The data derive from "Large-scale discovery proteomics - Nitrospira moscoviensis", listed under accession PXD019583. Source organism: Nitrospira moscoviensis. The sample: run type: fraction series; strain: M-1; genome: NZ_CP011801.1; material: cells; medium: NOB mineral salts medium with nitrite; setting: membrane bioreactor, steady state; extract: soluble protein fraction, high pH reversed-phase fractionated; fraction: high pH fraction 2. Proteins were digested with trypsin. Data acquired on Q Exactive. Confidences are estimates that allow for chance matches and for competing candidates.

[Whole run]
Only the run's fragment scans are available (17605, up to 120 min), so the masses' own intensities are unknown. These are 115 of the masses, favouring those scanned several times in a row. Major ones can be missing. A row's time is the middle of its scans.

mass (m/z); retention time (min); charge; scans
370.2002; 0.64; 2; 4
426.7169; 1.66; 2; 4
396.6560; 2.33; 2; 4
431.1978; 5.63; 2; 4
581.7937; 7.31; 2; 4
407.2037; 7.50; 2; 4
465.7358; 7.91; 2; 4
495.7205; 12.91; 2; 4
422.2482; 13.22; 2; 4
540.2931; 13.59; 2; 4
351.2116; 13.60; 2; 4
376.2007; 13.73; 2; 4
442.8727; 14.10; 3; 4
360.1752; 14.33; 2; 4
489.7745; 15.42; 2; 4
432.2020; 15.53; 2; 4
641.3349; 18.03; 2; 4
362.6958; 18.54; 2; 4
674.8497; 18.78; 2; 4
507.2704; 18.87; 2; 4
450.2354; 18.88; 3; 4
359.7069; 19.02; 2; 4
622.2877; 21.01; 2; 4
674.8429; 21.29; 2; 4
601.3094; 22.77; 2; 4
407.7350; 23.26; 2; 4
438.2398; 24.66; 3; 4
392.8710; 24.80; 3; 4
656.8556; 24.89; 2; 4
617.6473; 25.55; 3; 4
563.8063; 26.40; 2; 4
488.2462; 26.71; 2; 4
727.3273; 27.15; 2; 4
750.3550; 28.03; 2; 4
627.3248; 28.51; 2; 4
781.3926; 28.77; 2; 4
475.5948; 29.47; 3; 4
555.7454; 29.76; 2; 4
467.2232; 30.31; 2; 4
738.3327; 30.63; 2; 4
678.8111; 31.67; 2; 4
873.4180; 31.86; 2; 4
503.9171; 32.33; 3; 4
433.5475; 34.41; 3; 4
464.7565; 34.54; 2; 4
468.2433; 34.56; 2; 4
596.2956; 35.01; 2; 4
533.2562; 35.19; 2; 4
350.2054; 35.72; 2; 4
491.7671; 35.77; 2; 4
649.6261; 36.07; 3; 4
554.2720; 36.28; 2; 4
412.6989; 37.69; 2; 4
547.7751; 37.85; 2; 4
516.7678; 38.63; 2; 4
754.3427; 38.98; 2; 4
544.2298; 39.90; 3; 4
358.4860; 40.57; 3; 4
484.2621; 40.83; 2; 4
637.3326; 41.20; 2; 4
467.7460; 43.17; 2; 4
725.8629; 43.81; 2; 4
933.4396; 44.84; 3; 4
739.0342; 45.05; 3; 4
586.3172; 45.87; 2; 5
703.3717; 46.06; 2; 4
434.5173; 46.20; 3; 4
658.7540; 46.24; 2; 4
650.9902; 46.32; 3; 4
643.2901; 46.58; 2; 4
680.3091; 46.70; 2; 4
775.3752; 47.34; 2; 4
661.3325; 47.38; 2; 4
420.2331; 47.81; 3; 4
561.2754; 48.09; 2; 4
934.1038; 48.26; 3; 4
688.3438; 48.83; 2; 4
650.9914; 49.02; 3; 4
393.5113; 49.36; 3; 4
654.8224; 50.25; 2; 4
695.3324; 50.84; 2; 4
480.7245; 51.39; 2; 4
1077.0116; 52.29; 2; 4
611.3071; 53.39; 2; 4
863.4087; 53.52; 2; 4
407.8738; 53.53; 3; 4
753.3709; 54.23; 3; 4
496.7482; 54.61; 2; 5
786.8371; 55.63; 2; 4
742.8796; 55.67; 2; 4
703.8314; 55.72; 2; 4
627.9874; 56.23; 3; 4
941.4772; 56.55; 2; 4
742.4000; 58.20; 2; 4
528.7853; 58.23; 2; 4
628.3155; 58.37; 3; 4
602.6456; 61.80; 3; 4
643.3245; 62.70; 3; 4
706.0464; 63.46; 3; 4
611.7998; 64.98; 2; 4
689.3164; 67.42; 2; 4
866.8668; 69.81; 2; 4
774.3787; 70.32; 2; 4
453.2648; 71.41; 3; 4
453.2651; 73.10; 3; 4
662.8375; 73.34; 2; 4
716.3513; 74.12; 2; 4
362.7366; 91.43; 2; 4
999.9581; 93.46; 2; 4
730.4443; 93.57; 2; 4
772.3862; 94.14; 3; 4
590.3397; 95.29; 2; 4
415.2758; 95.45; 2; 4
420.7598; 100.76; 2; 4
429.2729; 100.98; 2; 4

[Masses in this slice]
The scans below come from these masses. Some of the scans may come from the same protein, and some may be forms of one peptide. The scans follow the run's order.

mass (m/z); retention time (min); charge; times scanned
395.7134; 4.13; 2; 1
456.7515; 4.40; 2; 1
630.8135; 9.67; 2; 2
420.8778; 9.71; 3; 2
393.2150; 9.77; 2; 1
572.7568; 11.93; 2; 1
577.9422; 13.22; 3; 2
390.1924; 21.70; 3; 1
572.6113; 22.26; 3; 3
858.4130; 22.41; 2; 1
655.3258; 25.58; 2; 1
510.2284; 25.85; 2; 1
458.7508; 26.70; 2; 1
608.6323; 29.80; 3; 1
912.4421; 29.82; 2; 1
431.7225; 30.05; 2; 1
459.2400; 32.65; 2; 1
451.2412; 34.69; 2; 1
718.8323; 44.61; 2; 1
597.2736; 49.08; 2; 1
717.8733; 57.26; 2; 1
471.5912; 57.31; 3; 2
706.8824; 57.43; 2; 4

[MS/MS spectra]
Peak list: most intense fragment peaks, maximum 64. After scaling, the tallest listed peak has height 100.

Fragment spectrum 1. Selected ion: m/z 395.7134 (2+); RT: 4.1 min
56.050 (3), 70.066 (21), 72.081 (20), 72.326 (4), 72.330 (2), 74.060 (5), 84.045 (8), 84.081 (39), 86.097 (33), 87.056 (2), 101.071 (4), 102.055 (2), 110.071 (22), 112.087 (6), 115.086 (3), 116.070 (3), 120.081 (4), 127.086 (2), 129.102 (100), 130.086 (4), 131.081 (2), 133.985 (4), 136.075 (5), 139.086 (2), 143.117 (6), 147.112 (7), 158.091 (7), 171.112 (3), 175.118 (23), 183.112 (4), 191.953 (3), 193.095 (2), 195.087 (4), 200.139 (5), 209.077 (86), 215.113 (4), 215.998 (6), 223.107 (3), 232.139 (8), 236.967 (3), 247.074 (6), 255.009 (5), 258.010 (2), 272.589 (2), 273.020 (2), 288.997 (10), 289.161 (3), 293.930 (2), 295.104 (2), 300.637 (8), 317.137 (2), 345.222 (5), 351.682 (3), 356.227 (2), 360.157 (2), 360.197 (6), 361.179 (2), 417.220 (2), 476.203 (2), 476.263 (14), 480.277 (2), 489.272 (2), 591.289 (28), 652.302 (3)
Top hit: AKDMIGR
Posterior probability: 99%
Source protein: Polyribonucleotide nucleotidyltransferase (pnp, A0A0K2GJQ2)
Peak identities:
* 84.081 = imm K-NH3
* 86.097 = imm L/I
* 112.087 = imm R-NH3
* 158.091 = y1-NH3
* 175.118 = y1
* 183.112 = b2-NH3
* 200.139 = b2
* 215.113 = y2-NH3
* 232.139 = y2
* 345.222 = y3
* 351.682 = y6-NH3^2
* 360.157 = int DMI
* 360.197 = y6^2
* 476.263 = y4
* 591.289 = y5

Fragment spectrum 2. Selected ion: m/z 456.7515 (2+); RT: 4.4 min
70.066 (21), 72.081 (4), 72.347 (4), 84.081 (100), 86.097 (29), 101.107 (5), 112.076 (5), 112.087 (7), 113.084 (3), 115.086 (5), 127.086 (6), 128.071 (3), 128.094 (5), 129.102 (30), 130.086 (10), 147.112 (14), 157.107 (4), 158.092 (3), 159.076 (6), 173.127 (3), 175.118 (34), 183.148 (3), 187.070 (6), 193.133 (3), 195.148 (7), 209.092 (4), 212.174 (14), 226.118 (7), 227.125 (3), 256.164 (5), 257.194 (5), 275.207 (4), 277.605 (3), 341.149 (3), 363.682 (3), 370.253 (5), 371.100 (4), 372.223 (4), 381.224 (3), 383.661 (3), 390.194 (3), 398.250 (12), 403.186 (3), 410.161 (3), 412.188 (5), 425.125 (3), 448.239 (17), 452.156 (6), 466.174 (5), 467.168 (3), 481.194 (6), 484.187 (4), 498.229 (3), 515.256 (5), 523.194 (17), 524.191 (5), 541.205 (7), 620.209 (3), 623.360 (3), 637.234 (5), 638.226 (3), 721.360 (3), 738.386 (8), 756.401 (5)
Top hit: RGALPQDR
Posterior probability: 99%
Source protein: Urease accessory protein UreG (ureG, A0A0K2G9S2)
Peak identities:
* 70.066 = imm P
* 86.097 = imm L/I
* 112.087 = imm R-NH3
* 157.107 = y1-H2O
* 158.092 = y1-NH3
* 175.118 = y1
* 370.253 = a4
* 381.224 = b4-NH3
* 398.250 = b4
* 448.239 = p-NH3^2
* 498.229 = y4-NH3
* 515.256 = y4
* 623.360 = b6
* 721.360 = b7-NH3
* 738.386 = b7
* 756.401 = y7

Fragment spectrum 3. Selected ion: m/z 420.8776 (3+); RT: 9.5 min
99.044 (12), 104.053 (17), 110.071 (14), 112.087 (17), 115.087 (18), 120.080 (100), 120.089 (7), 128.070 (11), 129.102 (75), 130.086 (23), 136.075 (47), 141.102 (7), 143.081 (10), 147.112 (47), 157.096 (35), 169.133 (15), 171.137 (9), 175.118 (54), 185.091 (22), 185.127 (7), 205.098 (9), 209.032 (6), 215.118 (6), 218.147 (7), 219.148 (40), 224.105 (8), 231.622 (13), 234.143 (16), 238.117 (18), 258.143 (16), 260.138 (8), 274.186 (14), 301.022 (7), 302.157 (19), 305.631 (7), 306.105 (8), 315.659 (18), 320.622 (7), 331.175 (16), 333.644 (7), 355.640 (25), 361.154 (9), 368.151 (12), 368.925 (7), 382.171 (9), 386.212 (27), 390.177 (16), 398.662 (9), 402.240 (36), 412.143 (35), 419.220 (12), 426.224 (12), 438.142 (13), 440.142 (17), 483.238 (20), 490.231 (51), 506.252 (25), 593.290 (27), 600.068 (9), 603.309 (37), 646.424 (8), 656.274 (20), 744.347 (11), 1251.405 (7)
Top hit: KETMPAPSGSGAK
Posterior probability: 99%
Source protein: Polyribonucleotide nucleotidyltransferase (pnp, A0A0K2GJQ2)
Peak identities:
* 104.053 = imm M
* 129.102 = y1-H2O
* 130.086 = y1-NH3
* 147.112 = y1
* 218.147 = y2
* 258.143 = b2
* 302.157 = y7^2
* 419.220 = y5
* 490.231 = b4
* 506.252 = y6
* 603.309 = y7

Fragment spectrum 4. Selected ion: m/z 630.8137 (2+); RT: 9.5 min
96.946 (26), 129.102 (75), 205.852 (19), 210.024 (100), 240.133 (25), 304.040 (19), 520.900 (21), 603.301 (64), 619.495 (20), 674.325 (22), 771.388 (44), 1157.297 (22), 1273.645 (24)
Top hit: KETMPAPSGSGAK
Posterior probability: 60%
Source protein: Polyribonucleotide nucleotidyltransferase (pnp, A0A0K2GJQ2), if the peptide is right
Peak identities:
* 129.102 = y1-H2O
* 240.133 = b2-H2O
* 603.301 = y7
* 771.388 = y9

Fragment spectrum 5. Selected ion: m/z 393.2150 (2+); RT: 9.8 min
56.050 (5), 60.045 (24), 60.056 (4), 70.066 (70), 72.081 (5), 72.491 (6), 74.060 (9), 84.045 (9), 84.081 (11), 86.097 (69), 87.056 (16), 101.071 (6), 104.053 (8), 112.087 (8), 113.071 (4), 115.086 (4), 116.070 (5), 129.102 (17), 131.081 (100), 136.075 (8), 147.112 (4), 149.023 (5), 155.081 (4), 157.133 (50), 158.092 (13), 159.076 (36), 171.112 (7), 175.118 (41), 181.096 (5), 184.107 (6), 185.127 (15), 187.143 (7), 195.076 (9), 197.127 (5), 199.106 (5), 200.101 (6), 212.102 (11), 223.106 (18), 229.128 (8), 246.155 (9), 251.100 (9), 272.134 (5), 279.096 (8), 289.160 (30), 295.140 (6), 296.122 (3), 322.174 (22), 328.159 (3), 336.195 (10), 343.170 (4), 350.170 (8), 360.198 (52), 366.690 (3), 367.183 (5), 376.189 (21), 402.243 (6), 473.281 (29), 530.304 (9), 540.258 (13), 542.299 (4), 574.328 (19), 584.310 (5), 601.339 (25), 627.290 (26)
Top hit: NPTLAGGR
Posterior probability: 99%
Source protein: Cytochrome c-type biogenesis protein H Ig-like domain-containing protein (NITMOv2_1744, A0A0K2GBB5)
Peak identities:
* 70.066 = imm P
* 74.060 = imm T
* 86.097 = imm L/I
* 87.056 = a1
* 112.087 = imm R-NH3
* 157.133 = int LA-CO
* 158.092 = y1-NH3
* 171.112 = int PT-CO
* 175.118 = y1
* 181.096 = int PT-H2O
* 184.107 = a2
* 185.127 = int LA
* 195.076 = b2-NH3
* 199.106 = int PT
* 212.102 = b2
* 272.134 = y3-NH3
* 289.160 = y3
* 295.140 = b3-H2O
* 296.122 = b3-NH3
* 336.195 = y7^2
* 343.170 = y4-NH3
* 360.198 = y4
* 473.281 = y5
* 574.328 = y6

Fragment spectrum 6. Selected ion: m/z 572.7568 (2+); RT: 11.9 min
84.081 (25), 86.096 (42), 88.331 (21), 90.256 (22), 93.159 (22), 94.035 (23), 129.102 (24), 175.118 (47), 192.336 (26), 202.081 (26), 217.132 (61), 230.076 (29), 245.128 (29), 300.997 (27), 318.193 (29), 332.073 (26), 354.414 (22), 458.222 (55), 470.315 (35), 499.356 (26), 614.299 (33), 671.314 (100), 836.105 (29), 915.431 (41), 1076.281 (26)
Top hit: NDPFGSSGHAR
Posterior probability: 90%
Source protein: Alpha/beta hydrolase (NITMOv2_2037, A0A0K2GC79)
Peak identities:
* 175.118 = y1
* 202.081 = a2
* 230.076 = b2
* 458.222 = y9^2
* 614.299 = y6
* 671.314 = y7
* 915.431 = y9

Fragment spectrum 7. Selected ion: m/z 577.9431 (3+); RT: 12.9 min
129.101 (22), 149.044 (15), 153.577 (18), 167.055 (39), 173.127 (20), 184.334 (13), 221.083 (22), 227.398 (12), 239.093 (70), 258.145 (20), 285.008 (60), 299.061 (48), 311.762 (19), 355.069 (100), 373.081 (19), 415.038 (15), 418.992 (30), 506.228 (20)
Top hit: KETM(ox)PAPSGSGAKEPTAG
Posterior probability: 60%
Source protein: Polyribonucleotide nucleotidyltransferase (pnp, A0A0K2GJQ2), if the peptide is right
Peak identities:
* 258.145 = b2
* 506.228 = b4

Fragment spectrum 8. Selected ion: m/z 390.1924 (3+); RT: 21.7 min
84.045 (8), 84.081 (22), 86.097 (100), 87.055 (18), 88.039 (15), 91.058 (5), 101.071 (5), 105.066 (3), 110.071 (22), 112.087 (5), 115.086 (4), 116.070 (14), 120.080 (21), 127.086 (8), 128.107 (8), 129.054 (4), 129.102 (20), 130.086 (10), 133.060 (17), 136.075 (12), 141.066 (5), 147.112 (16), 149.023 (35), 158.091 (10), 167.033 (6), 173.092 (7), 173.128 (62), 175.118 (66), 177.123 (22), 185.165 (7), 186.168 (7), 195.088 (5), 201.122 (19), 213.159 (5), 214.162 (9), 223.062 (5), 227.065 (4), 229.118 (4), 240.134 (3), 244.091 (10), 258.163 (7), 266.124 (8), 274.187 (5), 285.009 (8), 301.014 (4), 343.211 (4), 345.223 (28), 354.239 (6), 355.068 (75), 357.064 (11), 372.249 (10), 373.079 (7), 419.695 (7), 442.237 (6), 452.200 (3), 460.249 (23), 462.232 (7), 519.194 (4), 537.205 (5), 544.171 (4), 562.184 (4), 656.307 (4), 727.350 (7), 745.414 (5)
Top hit: not identified

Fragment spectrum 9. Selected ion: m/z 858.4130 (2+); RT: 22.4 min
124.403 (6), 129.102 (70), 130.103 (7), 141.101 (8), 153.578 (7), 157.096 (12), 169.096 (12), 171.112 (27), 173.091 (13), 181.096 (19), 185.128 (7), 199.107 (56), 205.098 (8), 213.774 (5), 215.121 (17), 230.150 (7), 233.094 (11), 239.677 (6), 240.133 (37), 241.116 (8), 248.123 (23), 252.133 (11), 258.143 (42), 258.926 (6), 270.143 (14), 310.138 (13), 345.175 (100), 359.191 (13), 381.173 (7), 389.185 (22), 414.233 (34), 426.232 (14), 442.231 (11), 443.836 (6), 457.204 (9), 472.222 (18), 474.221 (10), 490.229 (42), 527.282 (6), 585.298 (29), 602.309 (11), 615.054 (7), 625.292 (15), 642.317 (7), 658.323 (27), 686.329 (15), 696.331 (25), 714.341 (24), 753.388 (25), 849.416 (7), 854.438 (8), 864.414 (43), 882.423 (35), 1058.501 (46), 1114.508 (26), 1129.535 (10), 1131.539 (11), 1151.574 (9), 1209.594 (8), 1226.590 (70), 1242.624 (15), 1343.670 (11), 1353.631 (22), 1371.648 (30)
Compared with scan 3, the neutral mass is about 455.20 Da heavier. The peaks in common include scan 3's b2 and b4. Shifted by that mass: that scan's y1 to 602.309 (y6 here), y7 to 1058.501 (y12 here).
Top hit: KETMPAPSGSGAKEPTAG
Posterior probability: 99%
Source protein: Polyribonucleotide nucleotidyltransferase (pnp, A0A0K2GJQ2)
Peak identities:
* 141.101 = int PA-CO
* 169.096 = int PA
* 171.112 = int PT-CO
* 173.091 = int TA
* 181.096 = int PT-H2O
* 199.107 = int PT
* 205.098 = int TM-CO
* 230.150 = a2
* 233.094 = int TM
* 240.133 = b2-H2O
* 241.116 = b2-NH3
* 248.123 = y3
* 252.133 = int PTA-H2O
* 258.143 = b2
* 270.143 = int PTA
* 345.175 = y4
* 359.191 = b3
* 426.232 = int AKEP
* 457.204 = int PSGSGA
* 472.222 = b4-H2O
* 474.221 = y5
* 490.229 = b4
* 602.309 = y6
* 658.323 = b6
* 686.329 = b14^2
* 849.416 = p-H2O^2
* 1058.501 = y12
* 1114.508 = b12
* 1129.535 = y13
* 1226.590 = y14
* 1242.624 = b13
* 1353.631 = b14-H2O
* 1371.648 = b14

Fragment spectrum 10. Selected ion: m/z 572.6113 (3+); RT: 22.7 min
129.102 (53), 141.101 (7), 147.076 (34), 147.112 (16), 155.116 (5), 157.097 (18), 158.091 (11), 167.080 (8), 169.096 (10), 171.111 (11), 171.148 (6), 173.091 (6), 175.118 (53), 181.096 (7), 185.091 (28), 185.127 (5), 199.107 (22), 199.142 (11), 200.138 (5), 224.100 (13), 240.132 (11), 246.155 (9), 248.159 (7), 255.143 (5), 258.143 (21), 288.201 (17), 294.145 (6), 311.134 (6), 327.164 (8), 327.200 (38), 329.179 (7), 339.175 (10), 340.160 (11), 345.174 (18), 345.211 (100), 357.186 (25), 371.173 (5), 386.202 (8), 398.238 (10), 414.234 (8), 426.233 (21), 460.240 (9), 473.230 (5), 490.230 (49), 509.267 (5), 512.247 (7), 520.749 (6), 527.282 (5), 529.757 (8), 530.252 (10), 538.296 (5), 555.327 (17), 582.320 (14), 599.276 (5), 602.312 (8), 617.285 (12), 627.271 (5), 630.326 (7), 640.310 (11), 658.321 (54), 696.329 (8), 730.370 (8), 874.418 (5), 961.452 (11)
Same neutral mass as scan 9, at another charge and at about the same time. Recurring here: scan 9's b2, b4, b6, y4 and y6.
Top hit: KETMPAPSGSGAKEPTAG
Posterior probability: 99%
Source protein: Polyribonucleotide nucleotidyltransferase (pnp, A0A0K2GJQ2)
Peak identities:
* 147.076 = y2
* 240.132 = b2-H2O
* 258.143 = b2
* 294.145 = b5^2
* 327.164 = y4-H2O
* 329.179 = int AKE
* 345.174 = y4
* 386.202 = int GAKE
* 426.233 = int AKEP
* 490.230 = b4
* 520.749 = y12-H2O^2
* 529.757 = y12^2
* 602.312 = y6
* 630.326 = a6
* 640.310 = b6-H2O
* 658.321 = b6
* 730.370 = y8
* 874.418 = y10
* 961.452 = y11

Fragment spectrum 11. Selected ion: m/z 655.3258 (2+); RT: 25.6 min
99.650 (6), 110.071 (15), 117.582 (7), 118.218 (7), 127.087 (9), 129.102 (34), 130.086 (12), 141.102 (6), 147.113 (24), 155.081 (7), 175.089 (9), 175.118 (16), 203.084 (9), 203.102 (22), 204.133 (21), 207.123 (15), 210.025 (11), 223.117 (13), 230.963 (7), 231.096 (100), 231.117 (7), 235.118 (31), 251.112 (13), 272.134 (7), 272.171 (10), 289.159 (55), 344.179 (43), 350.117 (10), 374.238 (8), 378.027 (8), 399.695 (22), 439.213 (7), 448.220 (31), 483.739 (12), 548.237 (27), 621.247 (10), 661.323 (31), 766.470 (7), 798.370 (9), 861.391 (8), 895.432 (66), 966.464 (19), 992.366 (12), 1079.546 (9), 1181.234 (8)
Top hit: TELAPHLGSDNR
Posterior probability: 99%
Source protein: Sirohydrochlorin cobaltochelatase (cbiX, A0A0K2GAX3)
Peak identities:
* 110.071 = imm H
* 175.118 = y1
* 203.102 = a2
* 207.123 = int PH-CO
* 231.096 = b2
* 235.118 = int PH
* 272.134 = y2-NH3
* 289.159 = y2
* 344.179 = b3
* 399.695 = y7^2
* 439.213 = y8-H2O^2
* 448.220 = y8^2
* 483.739 = y9^2
* 548.237 = y5
* 661.323 = y6
* 895.432 = y8
* 966.464 = y9
* 1079.546 = y10

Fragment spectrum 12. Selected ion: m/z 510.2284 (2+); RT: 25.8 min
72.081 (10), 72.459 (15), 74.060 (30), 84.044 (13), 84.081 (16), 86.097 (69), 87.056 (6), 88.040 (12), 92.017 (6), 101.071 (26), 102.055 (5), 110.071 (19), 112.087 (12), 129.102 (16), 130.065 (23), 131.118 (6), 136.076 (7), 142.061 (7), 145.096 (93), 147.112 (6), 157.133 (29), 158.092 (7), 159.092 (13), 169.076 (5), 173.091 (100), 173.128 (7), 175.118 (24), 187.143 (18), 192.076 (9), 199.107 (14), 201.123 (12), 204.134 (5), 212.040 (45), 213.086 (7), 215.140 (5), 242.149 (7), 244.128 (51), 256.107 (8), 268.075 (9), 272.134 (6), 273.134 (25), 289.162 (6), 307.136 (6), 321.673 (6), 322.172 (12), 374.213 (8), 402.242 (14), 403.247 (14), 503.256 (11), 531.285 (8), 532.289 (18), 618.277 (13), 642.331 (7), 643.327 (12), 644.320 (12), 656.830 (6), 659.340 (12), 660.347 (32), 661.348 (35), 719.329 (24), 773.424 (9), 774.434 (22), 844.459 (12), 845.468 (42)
Top hit: NWTDEAQR
Posterior probability: 90%
Source protein: Phage-related protein (NITMOv2_2030, A0A0K2GCY5)
Peak identities:
* 74.060 = imm T
* 84.044 = imm E-H2O
* 87.056 = a1
* 88.040 = imm D
* 101.071 = imm Q
* 102.055 = imm E
* 112.087 = imm R-NH3
* 158.092 = y1-NH3
* 159.092 = imm W
* 175.118 = y1
* 273.134 = a2
* 374.213 = y3
* 503.256 = y4
* 618.277 = y5
* 719.329 = y6

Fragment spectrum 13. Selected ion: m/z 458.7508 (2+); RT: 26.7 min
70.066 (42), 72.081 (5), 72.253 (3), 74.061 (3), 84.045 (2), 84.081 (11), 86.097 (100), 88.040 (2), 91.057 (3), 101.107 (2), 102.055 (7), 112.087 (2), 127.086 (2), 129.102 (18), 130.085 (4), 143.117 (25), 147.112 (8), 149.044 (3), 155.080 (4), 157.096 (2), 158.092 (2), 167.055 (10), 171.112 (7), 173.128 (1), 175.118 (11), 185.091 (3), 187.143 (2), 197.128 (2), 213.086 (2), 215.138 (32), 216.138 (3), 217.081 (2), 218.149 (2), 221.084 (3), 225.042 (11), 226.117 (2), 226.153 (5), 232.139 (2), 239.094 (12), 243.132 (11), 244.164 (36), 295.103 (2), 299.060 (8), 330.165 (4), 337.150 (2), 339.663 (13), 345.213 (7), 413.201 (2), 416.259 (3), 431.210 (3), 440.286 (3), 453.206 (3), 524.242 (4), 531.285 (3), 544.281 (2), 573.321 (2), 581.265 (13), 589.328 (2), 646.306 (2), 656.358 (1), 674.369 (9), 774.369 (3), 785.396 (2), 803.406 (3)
Top hit: LETDLTPK
Posterior probability: 99%
Source protein: 2-amino-4-hydroxy-6-hydroxymethyldihydropteridine pyrophosphokinase (folK, A0A0K2G7E5)
Peak identities:
* 70.066 = imm P
* 74.061 = imm T
* 84.045 = imm E-H2O
* 84.081 = imm K-NH3
* 86.097 = imm L/I
* 88.040 = imm D
* 101.107 = imm K
* 102.055 = imm E
* 129.102 = y1-H2O
* 130.085 = y1-NH3
* 147.112 = y1
* 215.138 = a2
* 217.081 = int TD
* 226.153 = y2-H2O
* 243.132 = b2
* 244.164 = y2
* 330.165 = int TDL
* 345.213 = y3
* 431.210 = int TDLT
* 440.286 = y4-H2O
* 573.321 = y5
* 656.358 = y6-H2O
* 674.369 = y6
* 785.396 = y7-H2O
* 803.406 = y7

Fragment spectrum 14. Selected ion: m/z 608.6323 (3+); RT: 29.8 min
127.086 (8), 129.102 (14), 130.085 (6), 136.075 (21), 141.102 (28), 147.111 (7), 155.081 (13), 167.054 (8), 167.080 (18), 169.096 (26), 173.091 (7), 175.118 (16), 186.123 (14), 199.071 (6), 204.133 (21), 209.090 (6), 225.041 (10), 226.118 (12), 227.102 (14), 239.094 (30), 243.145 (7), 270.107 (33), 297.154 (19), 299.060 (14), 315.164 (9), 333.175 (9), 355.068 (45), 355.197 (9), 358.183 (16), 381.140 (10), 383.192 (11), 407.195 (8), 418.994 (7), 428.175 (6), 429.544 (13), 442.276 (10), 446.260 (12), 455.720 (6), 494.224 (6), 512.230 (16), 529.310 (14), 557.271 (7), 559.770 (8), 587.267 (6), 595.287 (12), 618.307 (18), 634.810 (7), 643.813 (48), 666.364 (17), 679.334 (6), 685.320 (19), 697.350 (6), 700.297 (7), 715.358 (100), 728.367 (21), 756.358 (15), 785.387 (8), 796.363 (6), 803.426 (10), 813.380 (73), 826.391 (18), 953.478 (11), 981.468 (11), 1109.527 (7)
Top hit: LDRDGQAGPAQPGDLEGK
Posterior probability: 99%
Source protein: Cytochrome c-type biogenesis protein H Ig-like domain-containing protein (NITMOv2_1744, A0A0K2GBB5)
Peak identities:
* 129.102 = y1-H2O
* 130.085 = y1-NH3
* 147.111 = y1
* 186.123 = y2-H2O
* 204.133 = y2
* 226.118 = int AGP
* 270.107 = int PGD
* 297.154 = int PAQ
* 315.164 = y3-H2O
* 333.175 = y3
* 358.183 = y7^2
* 383.192 = int PGDL
* 407.195 = b8^2
* 446.260 = y4
* 455.720 = b9^2
* 512.230 = int PGDLE
* 557.271 = b5
* 595.287 = b12-NH3^2
* 618.307 = y6
* 685.320 = b6
* 697.350 = y7-H2O
* 715.358 = y7
* 728.367 = a7
* 756.358 = b7
* 785.387 = a8
* 796.363 = b8-NH3
* 813.380 = b8
* 826.391 = y8-NH3
* 953.478 = a10
* 981.468 = b10
* 1109.527 = b11

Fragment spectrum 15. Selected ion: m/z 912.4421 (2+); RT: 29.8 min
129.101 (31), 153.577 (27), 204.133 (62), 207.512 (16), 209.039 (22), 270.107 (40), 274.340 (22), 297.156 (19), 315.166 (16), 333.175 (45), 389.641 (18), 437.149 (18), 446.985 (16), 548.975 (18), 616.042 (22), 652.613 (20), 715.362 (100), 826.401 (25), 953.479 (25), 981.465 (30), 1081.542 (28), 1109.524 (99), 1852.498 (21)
The same neutral mass as scan 14, in a different charge state and at about the same time. Shared peaks include that scan's b10, b11, y2, y3 and y7.
Top hit: LDRDGQAGPAQPGDLEGK
Posterior probability: 60%
Source protein: Cytochrome c-type biogenesis protein H Ig-like domain-containing protein (NITMOv2_1744, A0A0K2GBB5), if the peptide is right
Peak identities:
* 129.101 = y1-H2O
* 204.133 = y2
* 270.107 = int PGD
* 297.156 = int PAQ
* 315.166 = y3-H2O
* 333.175 = y3
* 715.362 = y7
* 826.401 = y8-NH3
* 953.479 = a10
* 981.465 = b10
* 1109.524 = b11

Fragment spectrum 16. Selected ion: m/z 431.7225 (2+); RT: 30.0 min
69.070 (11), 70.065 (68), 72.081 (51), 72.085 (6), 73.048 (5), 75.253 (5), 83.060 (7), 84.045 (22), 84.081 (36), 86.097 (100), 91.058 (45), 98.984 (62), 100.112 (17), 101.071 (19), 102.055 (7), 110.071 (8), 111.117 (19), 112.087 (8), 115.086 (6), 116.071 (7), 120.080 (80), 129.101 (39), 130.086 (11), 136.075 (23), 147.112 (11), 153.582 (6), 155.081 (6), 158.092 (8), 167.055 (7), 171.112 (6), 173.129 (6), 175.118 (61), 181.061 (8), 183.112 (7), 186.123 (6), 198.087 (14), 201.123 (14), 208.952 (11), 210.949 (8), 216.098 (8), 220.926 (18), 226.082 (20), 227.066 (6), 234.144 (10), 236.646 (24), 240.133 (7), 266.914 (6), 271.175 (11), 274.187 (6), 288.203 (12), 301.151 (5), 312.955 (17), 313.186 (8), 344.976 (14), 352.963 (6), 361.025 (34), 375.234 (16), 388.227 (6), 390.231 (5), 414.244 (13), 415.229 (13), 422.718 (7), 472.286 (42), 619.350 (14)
Top hit: QDFPTVR
Posterior probability: 85%
Source protein: Sirohydrochlorin cobaltochelatase (cbiX, A0A0K2GAX3)
Peak identities:
* 70.065 = imm P
* 72.081 = imm V
* 84.045 = imm Q-NH3
* 101.071 = a1
* 112.087 = imm R-NH3
* 120.080 = imm F
* 158.092 = y1-NH3
* 175.118 = y1
* 216.098 = a2
* 226.082 = b2-H2O
* 227.066 = b2-NH3
* 236.646 = y4^2
* 274.187 = y2
* 375.234 = y3
* 422.718 = p-H2O^2
* 472.286 = y4
* 619.350 = y5

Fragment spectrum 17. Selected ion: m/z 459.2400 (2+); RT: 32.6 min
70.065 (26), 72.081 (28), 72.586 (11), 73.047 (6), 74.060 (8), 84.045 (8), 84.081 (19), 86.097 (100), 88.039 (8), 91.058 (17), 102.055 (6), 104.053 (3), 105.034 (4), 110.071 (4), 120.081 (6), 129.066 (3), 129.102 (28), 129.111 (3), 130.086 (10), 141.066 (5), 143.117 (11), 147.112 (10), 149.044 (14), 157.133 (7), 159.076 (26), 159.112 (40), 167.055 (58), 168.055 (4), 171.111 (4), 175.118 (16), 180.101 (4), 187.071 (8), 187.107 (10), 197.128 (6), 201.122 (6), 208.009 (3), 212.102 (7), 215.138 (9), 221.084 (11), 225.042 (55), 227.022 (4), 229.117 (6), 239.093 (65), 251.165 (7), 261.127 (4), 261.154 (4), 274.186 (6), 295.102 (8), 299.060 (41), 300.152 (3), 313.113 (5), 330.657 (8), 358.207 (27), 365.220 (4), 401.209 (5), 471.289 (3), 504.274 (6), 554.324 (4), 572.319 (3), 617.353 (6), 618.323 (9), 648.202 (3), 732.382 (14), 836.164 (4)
Top hit: DAIM(ox)IPNK
Posterior probability: 99%
Source protein: Polyribonucleotide nucleotidyltransferase (pnp, A0A0K2GJQ2)
Peak identities:
* 70.065 = imm P
* 84.081 = imm K-NH3
* 86.097 = imm L/I
* 88.039 = a1
* 104.053 = imm M
* 129.102 = y1-H2O
* 130.086 = y1-NH3
* 147.112 = y1
* 159.076 = a2
* 187.071 = b2
* 261.154 = y2
* 300.152 = b3
* 358.207 = y3
* 471.289 = y4
* 554.324 = y5-CH4SO
* 618.323 = y5

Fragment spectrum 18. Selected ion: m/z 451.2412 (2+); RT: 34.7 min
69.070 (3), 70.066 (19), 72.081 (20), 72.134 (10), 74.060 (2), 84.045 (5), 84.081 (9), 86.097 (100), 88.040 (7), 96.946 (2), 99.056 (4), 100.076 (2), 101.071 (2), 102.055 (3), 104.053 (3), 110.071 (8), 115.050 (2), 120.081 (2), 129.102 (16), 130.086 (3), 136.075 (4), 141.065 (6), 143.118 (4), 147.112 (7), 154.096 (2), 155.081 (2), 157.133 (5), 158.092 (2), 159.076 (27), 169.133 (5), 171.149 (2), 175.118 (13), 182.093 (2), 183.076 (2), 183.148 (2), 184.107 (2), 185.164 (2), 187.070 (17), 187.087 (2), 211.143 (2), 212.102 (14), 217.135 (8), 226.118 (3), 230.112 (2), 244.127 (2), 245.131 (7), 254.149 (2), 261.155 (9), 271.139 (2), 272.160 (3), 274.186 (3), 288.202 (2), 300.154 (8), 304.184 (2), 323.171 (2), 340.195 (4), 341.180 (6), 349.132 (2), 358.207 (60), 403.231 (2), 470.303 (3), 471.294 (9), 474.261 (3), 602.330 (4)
Relative to scan 17, this peptide measures about 16.00 Da lighter. The peaks in common include that scan's b2, b3, y1, y2, y3 and y4. Shifted by that mass: scan 17's y5 to 602.330.
Top hit: DAIMIPNK
Posterior probability: 99%
Source protein: Polyribonucleotide nucleotidyltransferase (pnp, A0A0K2GJQ2)
Peak identities:
* 70.066 = imm P
* 84.081 = imm K-NH3
* 86.097 = imm L/I
* 88.040 = a1
* 104.053 = imm M
* 129.102 = y1-H2O
* 130.086 = y1-NH3
* 147.112 = y1
* 159.076 = a2
* 183.148 = int IP-CO
* 184.107 = int PN-CO
* 187.070 = b2
* 211.143 = int IP
* 212.102 = int PN
* 217.135 = int IM-CO
* 244.127 = y2-NH3
* 245.131 = int IM
* 261.155 = y2
* 272.160 = a3
* 300.154 = b3
* 340.195 = y3-H2O
* 341.180 = y3-NH3
* 358.207 = y3
* 471.294 = y4
* 602.330 = y5

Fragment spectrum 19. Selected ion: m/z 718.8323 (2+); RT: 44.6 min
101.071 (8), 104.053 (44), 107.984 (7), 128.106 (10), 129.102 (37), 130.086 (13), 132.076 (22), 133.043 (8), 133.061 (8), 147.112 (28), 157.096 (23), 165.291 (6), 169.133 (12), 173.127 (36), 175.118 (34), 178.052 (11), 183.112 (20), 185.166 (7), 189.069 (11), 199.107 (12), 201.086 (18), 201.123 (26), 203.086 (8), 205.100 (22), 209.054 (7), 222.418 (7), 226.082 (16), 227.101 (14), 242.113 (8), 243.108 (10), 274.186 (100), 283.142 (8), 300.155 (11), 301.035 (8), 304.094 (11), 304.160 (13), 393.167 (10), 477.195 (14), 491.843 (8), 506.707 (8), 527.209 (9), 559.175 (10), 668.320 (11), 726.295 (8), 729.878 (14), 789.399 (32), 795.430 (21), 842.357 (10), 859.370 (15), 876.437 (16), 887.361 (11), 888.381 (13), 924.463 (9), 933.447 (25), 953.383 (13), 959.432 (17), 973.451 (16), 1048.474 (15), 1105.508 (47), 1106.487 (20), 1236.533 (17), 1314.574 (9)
Top hit: VTMGDGSGTELDVR
Posterior probability: 99%
Source protein: Uncharacterized protein (NITMOv2_1258, A0A0K2G9P0)
Peak identities:
* 104.053 = imm M
* 173.127 = a2
* 175.118 = y1
* 183.112 = b2-H2O
* 201.123 = b2
* 274.186 = y2
* 304.094 = int MGD
* 789.399 = y7
* 876.437 = y8
* 933.447 = y9
* 1048.474 = b11
* 1105.508 = y11
* 1236.533 = y12

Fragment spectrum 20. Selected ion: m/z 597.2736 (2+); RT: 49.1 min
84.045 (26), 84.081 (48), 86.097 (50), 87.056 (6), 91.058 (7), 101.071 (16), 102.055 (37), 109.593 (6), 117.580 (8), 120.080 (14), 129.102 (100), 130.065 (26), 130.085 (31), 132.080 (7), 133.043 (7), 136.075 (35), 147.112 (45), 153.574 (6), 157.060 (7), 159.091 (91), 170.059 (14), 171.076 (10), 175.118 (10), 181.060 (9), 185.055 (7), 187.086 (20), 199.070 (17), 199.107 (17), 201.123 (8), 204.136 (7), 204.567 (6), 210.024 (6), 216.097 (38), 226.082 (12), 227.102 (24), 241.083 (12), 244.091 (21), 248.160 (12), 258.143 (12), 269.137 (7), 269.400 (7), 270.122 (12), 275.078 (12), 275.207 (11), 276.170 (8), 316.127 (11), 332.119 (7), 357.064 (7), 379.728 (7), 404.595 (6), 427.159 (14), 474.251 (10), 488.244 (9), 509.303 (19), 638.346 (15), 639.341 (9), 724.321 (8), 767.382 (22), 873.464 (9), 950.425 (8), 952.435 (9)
Top hit: (pyro)-QEWEESFKK
Posterior probability: 99%
Source protein: Glutamate--tRNA ligase (gltX, A0A0K2GIC9)
Peak identities:
* 84.045 = a1
* 84.081 = imm K-NH3
* 101.071 = imm Q
* 102.055 = imm E
* 120.080 = imm F
* 129.102 = y1-H2O
* 130.085 = y1-NH3
* 147.112 = y1
* 159.091 = imm W
* 241.083 = b2
* 275.207 = y2
* 427.159 = b3
* 509.303 = y4
* 638.346 = y5
* 767.382 = y6

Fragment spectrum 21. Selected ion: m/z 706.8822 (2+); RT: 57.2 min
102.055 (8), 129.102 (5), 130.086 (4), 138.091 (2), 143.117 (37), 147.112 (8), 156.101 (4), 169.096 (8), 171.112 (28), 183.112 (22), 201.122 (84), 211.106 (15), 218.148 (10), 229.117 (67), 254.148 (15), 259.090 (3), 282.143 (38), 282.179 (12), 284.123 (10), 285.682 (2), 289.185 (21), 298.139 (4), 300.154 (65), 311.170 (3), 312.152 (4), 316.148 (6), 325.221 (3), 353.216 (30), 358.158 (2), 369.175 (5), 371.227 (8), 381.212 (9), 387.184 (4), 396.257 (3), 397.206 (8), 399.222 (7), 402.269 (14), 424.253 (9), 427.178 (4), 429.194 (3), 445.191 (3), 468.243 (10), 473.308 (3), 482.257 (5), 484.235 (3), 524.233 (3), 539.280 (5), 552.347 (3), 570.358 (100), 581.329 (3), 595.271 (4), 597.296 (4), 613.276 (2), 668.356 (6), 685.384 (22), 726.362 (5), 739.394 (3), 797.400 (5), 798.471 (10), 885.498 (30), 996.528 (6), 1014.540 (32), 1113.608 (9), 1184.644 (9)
Top hit: EVAVESIDPALAAK
Posterior probability: 99%
Source protein: Polyribonucleotide nucleotidyltransferase (pnp, A0A0K2GJQ2)
Peak identities:
* 102.055 = a1
* 129.102 = y1-H2O
* 130.086 = y1-NH3
* 143.117 = int VA-CO
* 147.112 = y1
* 169.096 = int PA
* 171.112 = int VA
* 201.122 = a2
* 211.106 = b2-H2O
* 218.148 = y2
* 229.117 = b2
* 282.143 = b3-H2O
* 282.179 = int PAL
* 284.123 = int DPA
* 289.185 = y3
* 298.139 = int VES-H2O
* 300.154 = b3
* 316.148 = int VES
* 353.216 = int PALA
* 371.227 = a4
* 381.212 = b4-H2O
* 387.184 = int AVES
* 397.206 = int IDPA
* 399.222 = b4
* 402.269 = y4
* 424.253 = int PALAA
* 445.191 = int ESID
* 473.308 = y5
* 570.358 = y6
* 668.356 = y7-NH3
* 685.384 = y7
* 798.471 = y8
* 885.498 = y9
* 996.528 = y10-H2O
* 1014.540 = y10
* 1113.608 = y11
* 1184.644 = y12

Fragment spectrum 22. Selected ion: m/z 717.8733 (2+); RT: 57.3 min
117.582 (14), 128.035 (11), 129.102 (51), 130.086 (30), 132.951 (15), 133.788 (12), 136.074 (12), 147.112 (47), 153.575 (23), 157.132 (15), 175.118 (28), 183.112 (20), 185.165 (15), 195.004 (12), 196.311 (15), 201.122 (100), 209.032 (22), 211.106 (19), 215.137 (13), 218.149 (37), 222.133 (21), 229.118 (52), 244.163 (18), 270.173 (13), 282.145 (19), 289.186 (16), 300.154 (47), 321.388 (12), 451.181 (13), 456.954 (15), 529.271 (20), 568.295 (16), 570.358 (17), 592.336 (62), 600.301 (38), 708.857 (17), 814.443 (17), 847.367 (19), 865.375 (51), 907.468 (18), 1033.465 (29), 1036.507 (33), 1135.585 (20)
Compared with scan 21, the neutral mass is about 21.98 Da heavier. The peaks in common include scan 21's b2, b3, y1, y2, y3 and y6. Moved by the same mass: scan 21's y9 to 907.468, y10 to 1036.507, y11 to 1135.585.
Top hit: EVAVESIDPALAAK with a sodium ion in place of a proton (+21.982 Da) (unlocalised)
Posterior probability: 90%
Source protein: Polyribonucleotide nucleotidyltransferase (pnp, A0A0K2GJQ2)
Peak identities:
* 129.102 = y1-H2O
* 130.086 = y1-NH3
* 147.112 = y1
* 201.122 = a2
* 211.106 = b2-H2O
* 218.149 = y2
* 229.118 = b2
* 282.145 = b3-H2O
* 289.186 = y3
* 300.154 = b3
* 568.295 = y11^2
* 570.358 = y6
* 708.857 = p-H2O^2
* 847.367 = b8-H2O
* 865.375 = b8
* 907.468 = y9
* 1033.465 = b10
* 1036.507 = y10
* 1135.585 = y11

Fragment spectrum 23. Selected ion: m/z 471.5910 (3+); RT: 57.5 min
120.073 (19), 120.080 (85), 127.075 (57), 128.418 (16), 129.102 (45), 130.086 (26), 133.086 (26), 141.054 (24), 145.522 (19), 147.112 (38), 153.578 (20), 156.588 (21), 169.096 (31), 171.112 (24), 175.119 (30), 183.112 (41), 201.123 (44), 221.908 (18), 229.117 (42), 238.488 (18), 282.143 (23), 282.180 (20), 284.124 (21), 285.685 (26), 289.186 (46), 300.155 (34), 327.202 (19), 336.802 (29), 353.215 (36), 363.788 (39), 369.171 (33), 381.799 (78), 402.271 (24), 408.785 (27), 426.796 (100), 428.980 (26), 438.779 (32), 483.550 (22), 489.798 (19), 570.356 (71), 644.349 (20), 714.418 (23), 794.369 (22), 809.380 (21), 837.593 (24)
Same neutral mass as scan 21, at another charge and at about the same time. Shared peaks include that scan's b2, b3, y1, y3, y4 and y6.
Top hit: EVAVESIDPALAAK
Posterior probability: 90%
Source protein: Polyribonucleotide nucleotidyltransferase (pnp, A0A0K2GJQ2)
Peak identities:
* 129.102 = y1-H2O
* 130.086 = y1-NH3
* 147.112 = y1
* 201.123 = a2
* 229.117 = b2
* 282.143 = b3-H2O
* 282.180 = int PAL
* 284.124 = int DPA
* 285.685 = y6^2
* 289.186 = y3
* 300.155 = b3
* 327.202 = int ALAA
* 353.215 = int PALA
* 402.271 = y4
* 570.356 = y6

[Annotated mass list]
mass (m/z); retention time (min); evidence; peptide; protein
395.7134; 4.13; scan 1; AKDMIGR; pnp
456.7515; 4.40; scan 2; RGALPQDR; ureG
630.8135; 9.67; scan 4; KETMPAPSGSGAK (uncertain); pnp, if the peptide is right
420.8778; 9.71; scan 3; KETMPAPSGSGAK; pnp
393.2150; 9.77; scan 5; NPTLAGGR; Cytochrome c-type biogenesis protein H Ig-like domain-containing protein (A0A0K2GBB5)
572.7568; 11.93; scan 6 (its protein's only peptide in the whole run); NDPFGSSGHAR; Alpha/beta hydrolase (A0A0K2GC79) (rests on one peptide)
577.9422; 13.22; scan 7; KETM(ox)PAPSGSGAKEPTAG (uncertain); pnp, if the peptide is right
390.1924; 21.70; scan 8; unlabelled; -
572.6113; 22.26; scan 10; KETMPAPSGSGAKEPTAG; pnp
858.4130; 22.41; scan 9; KETMPAPSGSGAKEPTAG; pnp
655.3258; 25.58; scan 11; TELAPHLGSDNR; cbiX
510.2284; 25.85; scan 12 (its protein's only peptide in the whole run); NWTDEAQR; Phage-related protein (A0A0K2GCY5) (rests on one peptide)
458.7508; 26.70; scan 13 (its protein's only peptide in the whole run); LETDLTPK; folK (rests on one peptide)
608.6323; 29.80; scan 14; LDRDGQAGPAQPGDLEGK; Cytochrome c-type biogenesis protein H Ig-like domain-containing protein (A0A0K2GBB5)
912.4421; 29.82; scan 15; LDRDGQAGPAQPGDLEGK (uncertain); Cytochrome c-type biogenesis protein H Ig-like domain-containing protein (A0A0K2GBB5), if the peptide is right
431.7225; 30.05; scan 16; QDFPTVR; cbiX
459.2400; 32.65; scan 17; DAIM(ox)IPNK; pnp
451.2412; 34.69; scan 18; DAIMIPNK; pnp
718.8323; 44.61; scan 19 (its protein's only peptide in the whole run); VTMGDGSGTELDVR; Uncharacterized protein (A0A0K2G9P0) (rests on one peptide)
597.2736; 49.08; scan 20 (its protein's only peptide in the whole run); (pyro)-QEWEESFKK; gltX (rests on one peptide)
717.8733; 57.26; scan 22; EVAVESIDPALAAK with a sodium ion in place of a proton (+21.982 Da); the site is not settled; pnp
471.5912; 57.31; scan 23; EVAVESIDPALAAK; pnp
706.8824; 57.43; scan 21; EVAVESIDPALAAK; pnp

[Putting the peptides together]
- Scans 1, 3, 9, 10, 17, 18, 21, 22 and 23: 5 peptides of Polyribonucleotide nucleotidyltransferase (pnp, A0A0K2GJQ2). These scans cover residues 230-243, 254-261, 606-612 and 688-705 of its 705 residues. Scans 4 and 7 may belong here too.
- Scans 5 and 14: 2 peptides of Cytochrome c-type biogenesis protein H Ig-like domain-containing protein (NITMOv2_1744, A0A0K2GBB5). These scans cover residues 112-129 and 133-140 of its 150 residues. Scan 15 may belong here too.
- Scans 11 and 16: 2 peptides of Sirohydrochlorin cobaltochelatase (cbiX, A0A0K2GAX3). These scans cover residues 89-95 and 222-233 of its 393 residues.